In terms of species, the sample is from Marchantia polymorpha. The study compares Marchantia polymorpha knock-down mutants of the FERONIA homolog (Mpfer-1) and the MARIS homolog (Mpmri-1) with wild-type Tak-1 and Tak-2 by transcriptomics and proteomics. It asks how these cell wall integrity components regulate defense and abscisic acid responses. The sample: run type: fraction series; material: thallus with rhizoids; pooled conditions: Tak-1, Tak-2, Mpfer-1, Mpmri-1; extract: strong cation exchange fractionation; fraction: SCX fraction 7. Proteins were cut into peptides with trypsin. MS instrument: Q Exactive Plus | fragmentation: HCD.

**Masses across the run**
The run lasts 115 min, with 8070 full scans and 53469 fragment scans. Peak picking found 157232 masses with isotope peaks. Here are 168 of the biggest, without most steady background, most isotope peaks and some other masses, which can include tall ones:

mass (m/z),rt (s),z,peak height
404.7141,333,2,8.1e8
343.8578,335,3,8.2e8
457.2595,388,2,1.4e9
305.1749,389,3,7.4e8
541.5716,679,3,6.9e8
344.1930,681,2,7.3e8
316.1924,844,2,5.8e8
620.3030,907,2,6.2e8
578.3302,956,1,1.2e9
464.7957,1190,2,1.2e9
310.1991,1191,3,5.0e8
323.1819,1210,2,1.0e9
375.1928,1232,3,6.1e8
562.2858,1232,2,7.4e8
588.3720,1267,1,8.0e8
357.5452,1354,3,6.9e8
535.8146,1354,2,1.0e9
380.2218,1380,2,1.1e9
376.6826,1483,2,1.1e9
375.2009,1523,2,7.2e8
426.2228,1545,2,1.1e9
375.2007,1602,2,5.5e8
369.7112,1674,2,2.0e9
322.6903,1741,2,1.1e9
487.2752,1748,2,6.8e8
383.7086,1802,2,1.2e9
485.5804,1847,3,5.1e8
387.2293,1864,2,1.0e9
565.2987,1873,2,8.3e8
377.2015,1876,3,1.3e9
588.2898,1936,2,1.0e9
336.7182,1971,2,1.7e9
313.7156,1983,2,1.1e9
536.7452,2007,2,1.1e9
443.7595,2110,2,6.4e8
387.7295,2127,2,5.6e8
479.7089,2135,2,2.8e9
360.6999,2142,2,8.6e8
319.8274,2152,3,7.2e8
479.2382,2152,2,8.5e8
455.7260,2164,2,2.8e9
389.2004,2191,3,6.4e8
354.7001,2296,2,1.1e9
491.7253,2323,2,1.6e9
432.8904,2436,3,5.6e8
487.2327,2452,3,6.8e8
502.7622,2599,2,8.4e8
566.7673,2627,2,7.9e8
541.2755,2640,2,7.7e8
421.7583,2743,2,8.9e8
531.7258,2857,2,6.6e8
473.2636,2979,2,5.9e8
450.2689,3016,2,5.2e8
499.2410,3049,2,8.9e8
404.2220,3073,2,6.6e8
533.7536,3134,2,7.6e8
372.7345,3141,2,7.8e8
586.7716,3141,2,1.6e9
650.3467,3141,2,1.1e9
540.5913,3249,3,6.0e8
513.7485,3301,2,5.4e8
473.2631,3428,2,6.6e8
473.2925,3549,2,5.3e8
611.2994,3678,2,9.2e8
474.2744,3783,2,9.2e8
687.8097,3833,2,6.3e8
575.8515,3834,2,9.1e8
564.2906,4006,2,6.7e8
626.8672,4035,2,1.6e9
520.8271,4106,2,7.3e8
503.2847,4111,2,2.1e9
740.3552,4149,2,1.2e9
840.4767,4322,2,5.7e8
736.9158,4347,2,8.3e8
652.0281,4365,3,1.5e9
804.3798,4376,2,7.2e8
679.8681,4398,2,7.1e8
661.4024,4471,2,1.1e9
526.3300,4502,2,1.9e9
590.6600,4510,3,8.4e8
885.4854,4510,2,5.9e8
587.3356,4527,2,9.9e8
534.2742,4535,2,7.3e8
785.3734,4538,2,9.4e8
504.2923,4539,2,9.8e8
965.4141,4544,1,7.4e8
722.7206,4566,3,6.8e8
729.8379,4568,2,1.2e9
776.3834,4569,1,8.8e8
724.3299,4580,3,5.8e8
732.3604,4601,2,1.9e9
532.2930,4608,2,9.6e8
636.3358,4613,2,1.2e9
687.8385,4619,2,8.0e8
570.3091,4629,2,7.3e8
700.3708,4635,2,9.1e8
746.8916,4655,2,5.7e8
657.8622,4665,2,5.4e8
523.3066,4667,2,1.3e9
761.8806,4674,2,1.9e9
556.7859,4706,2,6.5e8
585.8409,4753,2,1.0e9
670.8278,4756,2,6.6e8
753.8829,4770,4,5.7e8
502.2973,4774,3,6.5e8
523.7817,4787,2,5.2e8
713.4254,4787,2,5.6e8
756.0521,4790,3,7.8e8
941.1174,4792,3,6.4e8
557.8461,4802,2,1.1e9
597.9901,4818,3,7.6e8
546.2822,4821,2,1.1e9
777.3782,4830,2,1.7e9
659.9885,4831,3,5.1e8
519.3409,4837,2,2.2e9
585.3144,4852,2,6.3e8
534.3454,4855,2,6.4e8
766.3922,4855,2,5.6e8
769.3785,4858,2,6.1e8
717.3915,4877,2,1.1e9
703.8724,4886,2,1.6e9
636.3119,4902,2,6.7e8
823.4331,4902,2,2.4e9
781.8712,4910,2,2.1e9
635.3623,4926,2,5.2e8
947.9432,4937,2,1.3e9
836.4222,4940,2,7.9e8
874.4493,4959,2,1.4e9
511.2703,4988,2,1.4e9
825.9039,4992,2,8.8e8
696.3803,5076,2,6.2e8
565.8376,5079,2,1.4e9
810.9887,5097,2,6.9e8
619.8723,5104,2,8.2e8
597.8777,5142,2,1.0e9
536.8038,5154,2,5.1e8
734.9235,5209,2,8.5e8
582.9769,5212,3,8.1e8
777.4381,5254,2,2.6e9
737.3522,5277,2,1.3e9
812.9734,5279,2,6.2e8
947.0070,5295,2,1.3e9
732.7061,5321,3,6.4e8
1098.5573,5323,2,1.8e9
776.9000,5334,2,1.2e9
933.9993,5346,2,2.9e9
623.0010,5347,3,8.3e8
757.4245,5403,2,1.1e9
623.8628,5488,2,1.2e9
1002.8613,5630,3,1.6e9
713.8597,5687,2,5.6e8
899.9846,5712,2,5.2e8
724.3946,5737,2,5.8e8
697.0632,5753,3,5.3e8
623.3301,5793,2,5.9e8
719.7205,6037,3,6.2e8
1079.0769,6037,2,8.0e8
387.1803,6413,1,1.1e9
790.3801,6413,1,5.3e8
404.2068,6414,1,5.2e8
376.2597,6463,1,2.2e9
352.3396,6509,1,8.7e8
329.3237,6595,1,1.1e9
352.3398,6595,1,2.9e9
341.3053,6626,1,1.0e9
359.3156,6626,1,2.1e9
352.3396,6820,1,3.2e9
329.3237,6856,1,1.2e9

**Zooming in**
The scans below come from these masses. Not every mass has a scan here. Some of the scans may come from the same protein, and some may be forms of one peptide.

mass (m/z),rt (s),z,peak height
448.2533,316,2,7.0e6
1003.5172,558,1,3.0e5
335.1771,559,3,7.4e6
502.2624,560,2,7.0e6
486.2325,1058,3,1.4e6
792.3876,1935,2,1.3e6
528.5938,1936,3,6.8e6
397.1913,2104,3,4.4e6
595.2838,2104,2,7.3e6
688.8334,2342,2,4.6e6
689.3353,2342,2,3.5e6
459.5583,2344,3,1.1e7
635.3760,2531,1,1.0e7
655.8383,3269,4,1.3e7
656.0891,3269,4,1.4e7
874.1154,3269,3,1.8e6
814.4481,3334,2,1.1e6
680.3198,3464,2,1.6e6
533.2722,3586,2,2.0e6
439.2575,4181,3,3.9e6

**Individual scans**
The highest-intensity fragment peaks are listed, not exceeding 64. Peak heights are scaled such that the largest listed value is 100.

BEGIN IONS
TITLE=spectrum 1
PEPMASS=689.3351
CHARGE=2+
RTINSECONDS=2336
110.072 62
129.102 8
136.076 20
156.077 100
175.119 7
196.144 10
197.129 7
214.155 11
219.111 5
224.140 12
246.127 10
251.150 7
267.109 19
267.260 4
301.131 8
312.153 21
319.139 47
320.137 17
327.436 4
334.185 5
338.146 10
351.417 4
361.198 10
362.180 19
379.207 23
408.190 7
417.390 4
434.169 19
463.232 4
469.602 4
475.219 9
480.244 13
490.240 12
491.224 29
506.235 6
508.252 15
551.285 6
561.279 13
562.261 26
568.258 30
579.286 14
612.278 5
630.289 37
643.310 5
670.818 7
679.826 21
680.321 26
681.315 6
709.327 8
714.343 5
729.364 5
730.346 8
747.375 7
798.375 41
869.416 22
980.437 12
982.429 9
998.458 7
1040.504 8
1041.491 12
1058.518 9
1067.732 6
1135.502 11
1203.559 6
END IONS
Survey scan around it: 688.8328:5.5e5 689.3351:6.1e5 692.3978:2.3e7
Peak labels:
- 156.077: y1
- 319.139: y2
- 434.169: y3
- 630.289: y5
- 798.375: y7
- 869.416: y8
- 998.458: y9
- 1135.502: y10
- 568.258: y10^2+
- 379.207: b3
- 508.252: b4
- 579.286: b5
- 747.375: b7
- 1058.518: b10
- 301.131: y2-H2O
- 612.278: y5-H2O
- 980.437: y9-H2O
- 224.140: b2-H2O
- 361.198: b3-H2O
- 362.180: b3-NH3
- 490.240: b4-H2O
- 491.224: b4-NH3
- 561.279: b5-H2O
- 562.261: b5-NH3
- 729.364: b7-H2O
- 730.346: b7-NH3
- 1040.504: b10-H2O
- 1041.491: b10-NH3
- 1203.559: b11-H2O
- 214.155: a2
- 679.826: parent-H2O^2+
- 680.321: parent-NH3^2+
- 197.129: internal PV
- 251.150: internal LH
- 267.109: internal HE
- 312.153: internal PVD
- 320.137: internal HEA-H2O
- 338.146: internal HEA
- 475.219: internal PVDY
- 480.244: internal PAPVD
- 643.310: internal PAPVDY
- 110.072: H immonium
- 136.076: Y immonium
Peptide: QLHEAPAPVDYH at M+1
Posterior probability: 0.99

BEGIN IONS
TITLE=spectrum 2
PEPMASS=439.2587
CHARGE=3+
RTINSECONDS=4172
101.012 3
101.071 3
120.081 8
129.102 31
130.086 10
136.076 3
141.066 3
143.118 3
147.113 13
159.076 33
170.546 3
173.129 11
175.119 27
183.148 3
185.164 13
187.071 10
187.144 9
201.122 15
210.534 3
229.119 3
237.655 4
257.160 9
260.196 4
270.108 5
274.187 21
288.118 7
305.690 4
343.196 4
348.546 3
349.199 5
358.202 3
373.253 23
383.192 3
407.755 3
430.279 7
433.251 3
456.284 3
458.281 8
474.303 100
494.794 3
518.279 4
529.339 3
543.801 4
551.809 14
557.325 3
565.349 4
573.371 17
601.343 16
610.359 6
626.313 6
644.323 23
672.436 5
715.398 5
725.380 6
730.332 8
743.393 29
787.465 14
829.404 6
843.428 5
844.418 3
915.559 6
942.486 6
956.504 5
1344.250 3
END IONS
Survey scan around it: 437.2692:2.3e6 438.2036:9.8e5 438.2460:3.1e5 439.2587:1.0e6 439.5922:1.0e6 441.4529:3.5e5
Peak labels:
- 175.119: y1
- 274.187: y2
- 373.253: y3
- 474.303: y4
- 237.655: y4^2+
- 573.371: y5
- 672.436: y6
- 787.465: y7
- 915.559: y8
- 458.281: y8^2+
- 565.349: y10^2+
- 187.071: b2
- 288.118: b3
- 644.323: b6
- 743.393: b7
- 257.160: y2-NH3
- 270.108: b3-H2O
- 383.192: b4-H2O
- 626.313: b6-H2O
- 725.380: b7-H2O
- 159.076: a2
- 715.398: a7
- 433.251: parent-H2O^3+
- 173.129: internal VT-CO
- 201.122: internal VT
- 343.196: internal KDV
- 456.284: internal LKDV
Peptide: DATLKDVVTVVR
Posterior probability: 0.99

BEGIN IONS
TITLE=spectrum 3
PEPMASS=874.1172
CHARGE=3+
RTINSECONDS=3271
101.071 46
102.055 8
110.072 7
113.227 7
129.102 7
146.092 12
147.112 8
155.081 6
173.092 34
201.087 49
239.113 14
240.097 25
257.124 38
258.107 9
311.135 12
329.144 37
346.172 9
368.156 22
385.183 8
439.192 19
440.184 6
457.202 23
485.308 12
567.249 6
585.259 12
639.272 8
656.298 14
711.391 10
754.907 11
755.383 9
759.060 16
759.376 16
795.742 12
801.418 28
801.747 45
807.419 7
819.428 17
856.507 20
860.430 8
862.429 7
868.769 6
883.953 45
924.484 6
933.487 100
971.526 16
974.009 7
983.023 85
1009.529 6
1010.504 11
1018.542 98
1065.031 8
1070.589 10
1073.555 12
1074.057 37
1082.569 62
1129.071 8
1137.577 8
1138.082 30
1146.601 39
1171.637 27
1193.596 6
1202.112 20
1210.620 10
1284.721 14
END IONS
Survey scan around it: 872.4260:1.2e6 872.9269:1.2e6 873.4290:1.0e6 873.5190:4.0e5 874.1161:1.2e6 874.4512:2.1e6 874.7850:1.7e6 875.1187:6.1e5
Peak labels:
- 147.112: y1
- 485.308: y5
- 856.507: y8
- 971.526: y9
- 1070.589: y10
- 1171.637: y11
- 1284.721: y12
- 711.391: y13^2+
- 754.907: y14^2+
- 819.428: y15^2+
- 883.953: y16^2+
- 933.487: y17^2+
- 983.023: y18^2+
- 1018.542: y19^2+
- 1082.569: y20^2+
- 1146.601: y21^2+
- 1210.620: y22^2+
- 807.419: y22^3+
- 201.087: b2
- 329.144: b3
- 457.202: b4
- 585.259: b5
- 656.298: b6
- 129.102: y1-H2O
- 924.484: y17-H2O^2+
- 974.009: y18-H2O^2+
- 1009.529: y19-H2O^2+
- 1073.555: y20-H2O^2+
- 1074.057: y20-NH3^2+
- 1137.577: y21-H2O^2+
- 1138.082: y21-NH3^2+
- 1202.112: y22-NH3^2+
- 311.135: b3-H2O
- 439.192: b4-H2O
- 567.249: b5-H2O
- 639.272: b6-NH3
- 173.092: a2
- 240.097: internal EQ-H2O
- 257.124: internal QQ
- 258.107: internal EQ
- 385.183: internal QQQ
- 101.071: Q immonium
- 102.055: E immonium
- 110.072: H immonium
Peptide: AEQQQAVVEESHLTVDTNRPAAVK
Posterior probability: 0.99

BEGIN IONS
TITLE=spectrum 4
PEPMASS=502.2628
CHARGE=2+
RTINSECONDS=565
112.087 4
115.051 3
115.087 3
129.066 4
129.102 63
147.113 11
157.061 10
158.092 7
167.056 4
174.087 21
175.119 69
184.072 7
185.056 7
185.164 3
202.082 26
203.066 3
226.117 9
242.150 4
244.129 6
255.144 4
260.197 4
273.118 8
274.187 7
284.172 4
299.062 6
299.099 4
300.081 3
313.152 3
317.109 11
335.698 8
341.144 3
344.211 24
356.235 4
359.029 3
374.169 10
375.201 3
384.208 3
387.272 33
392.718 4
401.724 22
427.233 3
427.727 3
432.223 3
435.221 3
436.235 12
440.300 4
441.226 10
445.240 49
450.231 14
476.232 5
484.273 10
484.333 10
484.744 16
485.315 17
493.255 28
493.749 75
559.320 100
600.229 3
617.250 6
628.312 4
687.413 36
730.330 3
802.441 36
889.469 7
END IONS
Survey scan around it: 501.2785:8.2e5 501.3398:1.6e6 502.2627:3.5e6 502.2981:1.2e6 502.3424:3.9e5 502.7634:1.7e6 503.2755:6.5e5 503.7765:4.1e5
Peak labels:
- 175.119: y1
- 274.187: y2
- 387.272: y3
- 559.320: y5
- 687.413: y6
- 344.211: y6^2+
- 802.441: y7
- 401.724: y7^2+
- 889.469: y8
- 445.240: y8^2+
- 202.082: b2
- 317.109: b3
- 617.250: b6
- 730.330: b7
- 158.092: y1-NH3
- 335.698: y6-NH3^2+
- 392.718: y7-H2O^2+
- 436.235: y8-H2O^2+
- 184.072: b2-H2O
- 185.056: b2-NH3
- 299.099: b3-H2O
- 300.081: b3-NH3
- 600.229: b6-NH3
- 174.087: a2
- 493.255: parent-H2O^2+
- 493.749: parent-NH3^2+
- 203.066: internal SD
- 244.129: internal DK
- 112.087: R-NH3 immonium
Peptide: NSDKGDLVR
Posterior probability: 0.99

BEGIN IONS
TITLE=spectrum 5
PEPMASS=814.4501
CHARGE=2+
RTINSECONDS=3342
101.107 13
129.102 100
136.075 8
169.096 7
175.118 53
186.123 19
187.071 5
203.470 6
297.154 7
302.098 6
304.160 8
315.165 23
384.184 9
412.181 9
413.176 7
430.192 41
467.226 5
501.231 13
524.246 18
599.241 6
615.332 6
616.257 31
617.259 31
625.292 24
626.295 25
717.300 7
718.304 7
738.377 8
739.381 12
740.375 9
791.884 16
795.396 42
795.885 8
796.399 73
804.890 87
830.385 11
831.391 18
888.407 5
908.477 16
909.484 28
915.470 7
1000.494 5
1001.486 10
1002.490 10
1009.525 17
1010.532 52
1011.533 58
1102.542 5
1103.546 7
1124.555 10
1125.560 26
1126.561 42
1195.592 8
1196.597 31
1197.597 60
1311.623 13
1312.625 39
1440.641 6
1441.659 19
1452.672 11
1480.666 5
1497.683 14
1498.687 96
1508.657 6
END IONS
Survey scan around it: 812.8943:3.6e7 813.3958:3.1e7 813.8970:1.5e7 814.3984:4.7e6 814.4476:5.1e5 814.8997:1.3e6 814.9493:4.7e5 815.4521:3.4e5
Peak labels:
- 615.332: y5
- 915.470: y9
- 129.102: y1-H2O
- 1010.532: y10-H2O
- 1011.533: y10-NH3
- 101.107: a1
Peptide: KAAVETIAAASPIEEK
Posterior probability: 0.55
Close rivals: another sequence or form (0.45)
Probable co-eluting peptide: KGEDADTLGLTGYER (2+), giving y1 175.118, b2 186.123, y2 304.160, b3 315.165, b4 430.192, y3 467.226, b5 501.231, y4 524.246, b6 616.257, y5 625.292, b7 717.300, y6 738.377, y7 795.396, b8 830.385, y8 908.477, b10 1000.494, y9 1009.525, y10 1124.555, y11 1195.592

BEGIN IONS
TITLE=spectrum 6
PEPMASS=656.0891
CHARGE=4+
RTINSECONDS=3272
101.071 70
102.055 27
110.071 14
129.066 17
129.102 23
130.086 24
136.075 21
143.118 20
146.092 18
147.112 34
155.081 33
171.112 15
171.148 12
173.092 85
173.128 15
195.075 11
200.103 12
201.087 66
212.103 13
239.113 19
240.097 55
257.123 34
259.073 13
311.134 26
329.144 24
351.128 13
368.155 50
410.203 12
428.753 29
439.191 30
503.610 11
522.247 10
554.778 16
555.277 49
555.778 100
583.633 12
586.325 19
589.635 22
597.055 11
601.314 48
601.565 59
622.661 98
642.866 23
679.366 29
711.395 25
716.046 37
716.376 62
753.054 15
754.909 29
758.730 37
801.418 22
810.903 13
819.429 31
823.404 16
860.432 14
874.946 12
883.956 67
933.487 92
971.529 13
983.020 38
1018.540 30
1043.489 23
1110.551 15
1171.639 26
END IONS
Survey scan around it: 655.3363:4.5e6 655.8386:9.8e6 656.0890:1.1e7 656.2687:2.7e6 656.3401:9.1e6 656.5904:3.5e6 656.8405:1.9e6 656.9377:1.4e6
Peak labels:
- 147.112: y1
- 428.753: y8^2+
- 971.529: y9
- 1171.639: y11
- 586.325: y11^2+
- 642.866: y12^2+
- 711.395: y13^2+
- 754.909: y14^2+
- 503.610: y14^3+
- 819.429: y15^2+
- 883.956: y16^2+
- 589.635: y16^3+
- 933.487: y17^2+
- 622.661: y17^3+
- 983.020: y18^2+
- 1018.540: y19^2+
- 679.366: y19^3+
- 201.087: b2
- 329.144: b3
- 129.102: y1-H2O
- 130.086: y1-NH3
- 874.946: y16-H2O^2+
- 311.134: b3-H2O
- 439.191: b4-H2O
- 173.092: a2
- 143.118: internal AV-CO
- 171.112: internal AV
- 200.103: internal QA
- 257.123: internal QQ
- 101.071: Q immonium
- 102.055: E immonium
- 110.071: H immonium
Peptide: AEQQQAVVEESHLTVDTNRPAAVK at M+1
Posterior probability: 0.98

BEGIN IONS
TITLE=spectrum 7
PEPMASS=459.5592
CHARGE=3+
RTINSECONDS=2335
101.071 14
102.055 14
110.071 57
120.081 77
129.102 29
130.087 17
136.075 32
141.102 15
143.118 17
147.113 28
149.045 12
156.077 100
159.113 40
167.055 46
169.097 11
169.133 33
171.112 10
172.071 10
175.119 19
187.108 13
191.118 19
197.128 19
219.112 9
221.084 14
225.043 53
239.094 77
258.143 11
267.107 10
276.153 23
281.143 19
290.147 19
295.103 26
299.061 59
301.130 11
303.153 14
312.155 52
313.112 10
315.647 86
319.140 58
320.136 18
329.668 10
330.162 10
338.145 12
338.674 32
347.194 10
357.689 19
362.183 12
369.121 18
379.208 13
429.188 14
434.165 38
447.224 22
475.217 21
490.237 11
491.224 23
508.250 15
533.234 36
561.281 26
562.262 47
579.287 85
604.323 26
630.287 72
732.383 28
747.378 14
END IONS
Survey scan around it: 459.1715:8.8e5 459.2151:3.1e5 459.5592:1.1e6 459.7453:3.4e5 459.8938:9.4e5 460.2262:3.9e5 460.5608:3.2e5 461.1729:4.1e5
Peak labels:
- 156.077: y1
- 319.140: y2
- 434.165: y3
- 533.234: y4
- 630.287: y5
- 315.647: y5^2+
- 379.208: b3
- 508.250: b4
- 579.287: b5
- 290.147: b5^2+
- 338.674: b6^2+
- 747.378: b7
- 301.130: y2-H2O
- 362.183: b3-NH3
- 490.237: b4-H2O
- 491.224: b4-NH3
- 561.281: b5-H2O
- 562.262: b5-NH3
- 281.143: b5-H2O^2+
- 329.668: b6-H2O^2+
- 330.162: b6-NH3^2+
- 101.071: a1
- 141.102: internal AP-CO
- 169.097: internal AP
- 169.133: internal PV-CO
- 197.128: internal PV
- 267.107: internal HE
- 312.155: internal PVD
- 320.136: internal HEA-H2O
- 338.145: internal HEA
- 475.217: internal PVDY
- 102.055: E immonium
- 110.071: H immonium
- 136.075: Y immonium
Peptide: QLHEAPAPVDYH
Posterior probability: 0.99

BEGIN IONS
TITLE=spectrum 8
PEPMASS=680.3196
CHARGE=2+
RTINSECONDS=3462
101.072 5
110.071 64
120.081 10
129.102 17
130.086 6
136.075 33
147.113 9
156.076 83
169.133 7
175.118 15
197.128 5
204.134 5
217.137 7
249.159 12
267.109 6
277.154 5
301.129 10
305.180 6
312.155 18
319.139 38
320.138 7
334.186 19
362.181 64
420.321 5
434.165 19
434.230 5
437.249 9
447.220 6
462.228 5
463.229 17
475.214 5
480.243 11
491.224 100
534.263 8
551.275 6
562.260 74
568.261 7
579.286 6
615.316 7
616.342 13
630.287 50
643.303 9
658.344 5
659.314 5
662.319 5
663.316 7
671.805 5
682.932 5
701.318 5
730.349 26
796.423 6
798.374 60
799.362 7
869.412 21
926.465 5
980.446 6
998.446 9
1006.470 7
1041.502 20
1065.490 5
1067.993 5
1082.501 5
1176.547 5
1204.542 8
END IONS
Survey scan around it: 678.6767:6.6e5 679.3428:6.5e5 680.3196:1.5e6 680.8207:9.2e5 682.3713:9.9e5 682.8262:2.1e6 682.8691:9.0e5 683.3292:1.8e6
Against scan 7, this peptide measures about 17.03 Da lighter. The peaks in common include that scan's y1, y2, y3 and y5. Moved by the same mass: that scan's b3 to 362.181, b4 to 491.224, b5 to 562.260, b7 to 730.349.
Peak labels:
- 156.076: y1
- 319.139: y2
- 434.165: y3
- 630.287: y5
- 701.318: y6
- 798.374: y7
- 869.412: y8
- 998.446: y9
- 568.261: y10^2+
- 362.181: b3
- 491.224: b4
- 562.260: b5
- 659.314: b6
- 730.349: b7
- 926.465: b9
- 1041.502: b10
- 301.129: y2-H2O
- 980.446: y9-H2O
- 197.128: a2
- 334.186: a3
- 463.229: a4
- 534.263: a5
- 671.805: parent-NH3^2+
- 267.109: internal HE
- 312.155: internal PVD
- 475.214: internal PVDY
- 480.243: internal PAPVD
- 643.303: internal PAPVDY
- 101.072: Q immonium
- 110.071: H immonium
- 136.075: Y immonium
Peptide: [Gln->pyro-Glu]-QLHEAPAPVDYH
Posterior probability: 0.99

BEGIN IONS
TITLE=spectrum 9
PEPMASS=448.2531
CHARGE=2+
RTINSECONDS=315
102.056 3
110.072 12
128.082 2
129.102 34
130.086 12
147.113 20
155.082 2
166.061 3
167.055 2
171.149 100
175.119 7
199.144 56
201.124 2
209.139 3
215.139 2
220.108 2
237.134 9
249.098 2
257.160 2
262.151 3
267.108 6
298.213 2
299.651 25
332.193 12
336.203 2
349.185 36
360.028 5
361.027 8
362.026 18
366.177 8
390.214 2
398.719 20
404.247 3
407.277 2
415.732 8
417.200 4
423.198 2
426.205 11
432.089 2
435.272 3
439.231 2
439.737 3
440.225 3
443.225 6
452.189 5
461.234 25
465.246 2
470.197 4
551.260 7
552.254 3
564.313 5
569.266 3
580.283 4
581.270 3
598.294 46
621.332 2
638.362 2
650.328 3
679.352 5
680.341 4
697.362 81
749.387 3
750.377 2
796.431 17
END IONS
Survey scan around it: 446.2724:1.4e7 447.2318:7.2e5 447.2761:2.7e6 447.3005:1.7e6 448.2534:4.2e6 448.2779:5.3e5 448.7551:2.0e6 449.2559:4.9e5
Peak labels:
- 147.113: y1
- 332.193: y3
- 461.234: y4
- 598.294: y5
- 299.651: y5^2+
- 697.362: y6
- 349.185: y6^2+
- 796.431: y7
- 398.719: y7^2+
- 199.144: b2
- 298.213: b3
- 435.272: b4
- 564.313: b5
- 621.332: b6
- 749.387: b7
- 129.102: y1-H2O
- 130.086: y1-NH3
- 257.160: y2-H2O
- 443.225: y4-H2O
- 580.283: y5-H2O
- 581.270: y5-NH3
- 679.352: y6-H2O
- 680.341: y6-NH3
- 171.149: a2
- 407.277: a4
- 439.737: parent-NH3^2+
- 209.139: internal VH-CO
- 237.134: internal VH
- 249.098: internal HE-H2O
- 267.108: internal HE
- 336.203: internal VVH
- 366.177: internal VHE
- 423.198: internal VHEG
- 452.189: internal HEGQ
- 465.246: internal VVHE
- 102.056: E immonium
- 110.072: H immonium
Peptide: VVVHEGQK
Posterior probability: 0.99

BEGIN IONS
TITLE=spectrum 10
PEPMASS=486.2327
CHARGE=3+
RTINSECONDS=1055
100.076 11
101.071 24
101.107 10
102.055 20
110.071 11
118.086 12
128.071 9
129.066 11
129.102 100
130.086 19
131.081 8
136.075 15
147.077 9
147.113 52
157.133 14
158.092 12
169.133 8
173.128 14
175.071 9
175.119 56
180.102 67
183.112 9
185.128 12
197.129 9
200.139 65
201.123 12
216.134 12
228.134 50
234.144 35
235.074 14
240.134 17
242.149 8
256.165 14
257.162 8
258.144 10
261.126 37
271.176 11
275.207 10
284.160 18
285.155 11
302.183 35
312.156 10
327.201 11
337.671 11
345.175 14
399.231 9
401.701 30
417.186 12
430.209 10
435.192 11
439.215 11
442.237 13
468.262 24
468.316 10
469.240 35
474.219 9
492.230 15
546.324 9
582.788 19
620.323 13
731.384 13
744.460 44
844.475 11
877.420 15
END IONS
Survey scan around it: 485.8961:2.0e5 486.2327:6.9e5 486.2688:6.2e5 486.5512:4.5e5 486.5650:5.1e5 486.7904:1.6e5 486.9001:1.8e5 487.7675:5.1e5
Peak labels: -
Peptide: not identified

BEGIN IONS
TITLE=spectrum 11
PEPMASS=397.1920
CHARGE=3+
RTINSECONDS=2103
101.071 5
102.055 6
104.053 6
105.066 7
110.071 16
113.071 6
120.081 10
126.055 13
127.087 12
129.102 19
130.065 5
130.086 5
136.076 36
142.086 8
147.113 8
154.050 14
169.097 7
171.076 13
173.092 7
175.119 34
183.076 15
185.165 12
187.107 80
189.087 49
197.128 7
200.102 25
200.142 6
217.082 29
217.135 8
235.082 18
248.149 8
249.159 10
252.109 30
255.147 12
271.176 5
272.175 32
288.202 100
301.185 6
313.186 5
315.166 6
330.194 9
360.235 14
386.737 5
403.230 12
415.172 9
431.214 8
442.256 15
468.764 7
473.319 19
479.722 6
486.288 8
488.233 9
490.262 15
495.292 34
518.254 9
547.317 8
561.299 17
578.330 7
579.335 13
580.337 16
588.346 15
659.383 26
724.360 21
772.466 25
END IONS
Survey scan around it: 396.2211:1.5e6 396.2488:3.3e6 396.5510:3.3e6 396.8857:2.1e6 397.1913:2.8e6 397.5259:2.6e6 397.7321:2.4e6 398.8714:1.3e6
Peak labels:
- 175.119: y1
- 288.202: y2
- 403.230: y3
- 490.262: y4
- 561.299: y5
- 724.360: y6
- 431.214: y7^2+
- 488.233: y8^2+
- 271.176: y2-NH3
- 479.722: y8-NH3^2+
- 187.107: a2
- 415.172: internal NHY
- 110.071: H immonium
- 136.076: Y immonium
Peptide: DVNHYASDIR
Posterior probability: 0.99

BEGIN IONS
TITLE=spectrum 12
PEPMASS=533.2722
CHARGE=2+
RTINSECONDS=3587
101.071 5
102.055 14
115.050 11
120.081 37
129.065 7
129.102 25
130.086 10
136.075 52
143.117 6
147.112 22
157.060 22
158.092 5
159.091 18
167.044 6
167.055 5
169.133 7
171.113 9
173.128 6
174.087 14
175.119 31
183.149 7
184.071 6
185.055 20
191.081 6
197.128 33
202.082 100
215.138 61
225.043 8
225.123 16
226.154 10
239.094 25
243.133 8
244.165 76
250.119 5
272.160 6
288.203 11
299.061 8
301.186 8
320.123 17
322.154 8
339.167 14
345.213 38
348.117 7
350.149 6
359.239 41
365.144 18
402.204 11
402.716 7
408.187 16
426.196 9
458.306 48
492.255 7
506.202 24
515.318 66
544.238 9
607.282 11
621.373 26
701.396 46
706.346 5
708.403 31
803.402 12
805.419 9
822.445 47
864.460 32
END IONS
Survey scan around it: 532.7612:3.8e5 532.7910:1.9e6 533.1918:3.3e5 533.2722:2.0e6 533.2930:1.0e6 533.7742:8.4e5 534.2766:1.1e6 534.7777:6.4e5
Peak labels:
- 147.112: y1
- 244.165: y2
- 345.213: y3
- 515.318: y5
- 701.396: y6
- 864.460: y7
- 202.082: b2
- 365.144: b3
- 129.102: y1-H2O
- 130.086: y1-NH3
- 226.154: y2-H2O
- 184.071: b2-H2O
- 185.055: b2-NH3
- 348.117: b3-NH3
- 174.087: a2
- 143.117: internal GI-CO
- 171.113: internal GI
- 197.128: internal IT-H2O
- 215.138: internal IT
- 272.160: internal GIT
- 322.154: internal YW-CO
- 350.149: internal YW
- 136.075: Y immonium
- 159.091: W immonium
Peptide: SNYWGITPK
Posterior probability: 0.99
Probable co-eluting peptide: ELNSYVALR (2+), giving y1 175.119, b2 243.133, y2 288.203, y3 359.239, y4 458.306, y5 621.373, y6 708.403, y7 822.445

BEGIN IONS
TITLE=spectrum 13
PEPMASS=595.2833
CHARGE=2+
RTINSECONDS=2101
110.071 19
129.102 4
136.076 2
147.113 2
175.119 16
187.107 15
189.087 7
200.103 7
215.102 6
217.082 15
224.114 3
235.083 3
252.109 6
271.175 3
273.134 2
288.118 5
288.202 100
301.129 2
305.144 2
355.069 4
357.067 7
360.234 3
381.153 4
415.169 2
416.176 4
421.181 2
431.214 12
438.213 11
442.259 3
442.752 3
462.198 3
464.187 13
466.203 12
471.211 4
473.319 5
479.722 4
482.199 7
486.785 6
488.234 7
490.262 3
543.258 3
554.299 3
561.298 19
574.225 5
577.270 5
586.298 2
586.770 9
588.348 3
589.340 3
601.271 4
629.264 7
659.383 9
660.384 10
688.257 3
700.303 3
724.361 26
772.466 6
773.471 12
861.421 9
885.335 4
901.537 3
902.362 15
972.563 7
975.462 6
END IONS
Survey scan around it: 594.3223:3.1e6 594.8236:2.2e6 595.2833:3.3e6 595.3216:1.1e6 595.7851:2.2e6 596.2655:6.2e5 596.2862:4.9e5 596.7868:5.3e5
Same neutral mass as scan 11, in a different charge state and at about the same time. The peaks in common include that scan's y1, y2, y4, y5, y6, y7^2+ and y8^2+.
Peak labels:
- 175.119: y1
- 288.202: y2
- 490.262: y4
- 561.298: y5
- 724.361: y6
- 861.421: y7
- 431.214: y7^2+
- 975.462: y8
- 488.234: y8^2+
- 215.102: b2
- 466.203: b4
- 629.264: b5
- 700.303: b6
- 902.362: b8
- 271.175: y2-NH3
- 479.722: y8-NH3^2+
- 885.335: b8-NH3
- 187.107: a2
- 601.271: a5
- 586.770: parent-NH3^2+
- 224.114: internal NH-CO
- 252.109: internal NH
- 273.134: internal HY-CO
- 301.129: internal HY
- 415.169: internal NHY
- 110.071: H immonium
- 136.076: Y immonium
Peptide: DVNHYASDIR
Posterior probability: 0.99
Probable co-eluting peptide: SEAQLADIGKR (2+), giving b2 217.082, b3 288.118, y3 360.234, b4 416.176, y4 473.319, y5 588.348, y6 659.383, y7 772.466

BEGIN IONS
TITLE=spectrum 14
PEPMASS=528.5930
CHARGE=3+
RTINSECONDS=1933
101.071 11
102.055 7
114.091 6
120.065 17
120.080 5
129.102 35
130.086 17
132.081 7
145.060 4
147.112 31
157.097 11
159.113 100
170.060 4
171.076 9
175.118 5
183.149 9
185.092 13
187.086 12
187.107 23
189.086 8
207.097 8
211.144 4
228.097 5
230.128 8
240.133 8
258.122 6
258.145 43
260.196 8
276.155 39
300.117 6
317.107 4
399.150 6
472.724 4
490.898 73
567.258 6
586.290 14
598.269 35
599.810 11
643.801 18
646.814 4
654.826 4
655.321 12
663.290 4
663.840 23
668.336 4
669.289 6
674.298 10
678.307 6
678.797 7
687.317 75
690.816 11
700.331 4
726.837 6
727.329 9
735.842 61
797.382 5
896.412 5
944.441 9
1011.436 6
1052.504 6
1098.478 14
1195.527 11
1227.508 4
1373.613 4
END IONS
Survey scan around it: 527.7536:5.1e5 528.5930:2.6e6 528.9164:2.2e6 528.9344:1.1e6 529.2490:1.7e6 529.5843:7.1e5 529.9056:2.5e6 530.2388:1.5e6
Peak labels:
- 147.112: y1
- 276.155: y2
- 674.298: y6
- 944.441: y8
- 472.724: y8^2+
- 586.290: y10^2+
- 643.801: y11^2+
- 687.317: y12^2+
- 735.842: y13^2+
- 490.898: y13^3+
- 211.144: b2
- 129.102: y1-H2O
- 130.086: y1-NH3
- 258.145: y2-H2O
- 678.307: y12-H2O^2+
- 678.797: y12-NH3^2+
- 726.837: y13-H2O^2+
- 727.329: y13-NH3^2+
- 183.149: a2
- 157.097: internal PS-CO
- 185.092: internal PS
- 300.117: internal PSD
- 317.107: internal SDN
- 399.150: internal PGED
- 102.055: E immonium
Peptide: IPSDNLNRPGEDEK
Posterior probability: 0.99

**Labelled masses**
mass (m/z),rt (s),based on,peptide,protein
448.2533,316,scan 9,VVVHEGQK,Uncharacterized protein (A0A176VES5)
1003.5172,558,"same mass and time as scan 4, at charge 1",NSDKGDLVR,Ubiquinol oxidase (A0A176VLI5)
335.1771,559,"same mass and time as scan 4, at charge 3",NSDKGDLVR,Ubiquinol oxidase (A0A176VLI5)
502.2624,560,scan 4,NSDKGDLVR,Ubiquinol oxidase (A0A176VLI5)
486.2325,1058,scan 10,unknown,-
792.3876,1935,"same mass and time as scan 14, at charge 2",IPSDNLNRPGEDEK,Uncharacterized protein (A0A176VES5)
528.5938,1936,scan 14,IPSDNLNRPGEDEK,Uncharacterized protein (A0A176VES5)
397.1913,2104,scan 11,DVNHYASDIR,Ubiquinol oxidase (A0A176VLI5)
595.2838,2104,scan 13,DVNHYASDIR,Ubiquinol oxidase (A0A176VLI5)
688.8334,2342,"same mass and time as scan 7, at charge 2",QLHEAPAPVDYH,Ubiquinol oxidase (A0A176VLI5)
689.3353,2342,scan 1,QLHEAPAPVDYH at M+1,Ubiquinol oxidase (A0A176VLI5)
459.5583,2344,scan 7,QLHEAPAPVDYH,Ubiquinol oxidase (A0A176VLI5)
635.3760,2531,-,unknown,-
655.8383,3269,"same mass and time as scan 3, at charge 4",AEQQQAVVEESHLTVDTNRPAAVK,Uncharacterized protein (A0A176VES5)
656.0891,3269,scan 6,AEQQQAVVEESHLTVDTNRPAAVK at M+1,Uncharacterized protein (A0A176VES5)
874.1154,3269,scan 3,AEQQQAVVEESHLTVDTNRPAAVK,Uncharacterized protein (A0A176VES5)
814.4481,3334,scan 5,KAAVETIAAASPIEEK (uncertain),"Uncharacterized protein (A0A176VES5), if the peptide is right"
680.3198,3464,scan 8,[Gln->pyro-Glu]-QLHEAPAPVDYH,Ubiquinol oxidase (A0A176VLI5)
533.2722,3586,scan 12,SNYWGITPK,Ubiquinol oxidase (A0A176VLI5)
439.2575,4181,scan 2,DATLKDVVTVVR,Ubiquinol oxidase (A0A176VLI5)

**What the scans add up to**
- Scans 1, 2, 4, 7, 8, 11, 12 and 13: 5 peptides of Ubiquinol oxidase (AXG93_2550s1220, A0A176VLI5). These scans cover residues 103-120, 317-328, 336-345 and 350-361 of its 361 residues.
- Scans 3, 6, 9 and 14: 3 peptides of Uncharacterized protein (AXG93_4129s1180, A0A176VES5). These scans cover residues 255-262, 400-413 and 533-556 of its 588 residues. Scan 5 may belong here too.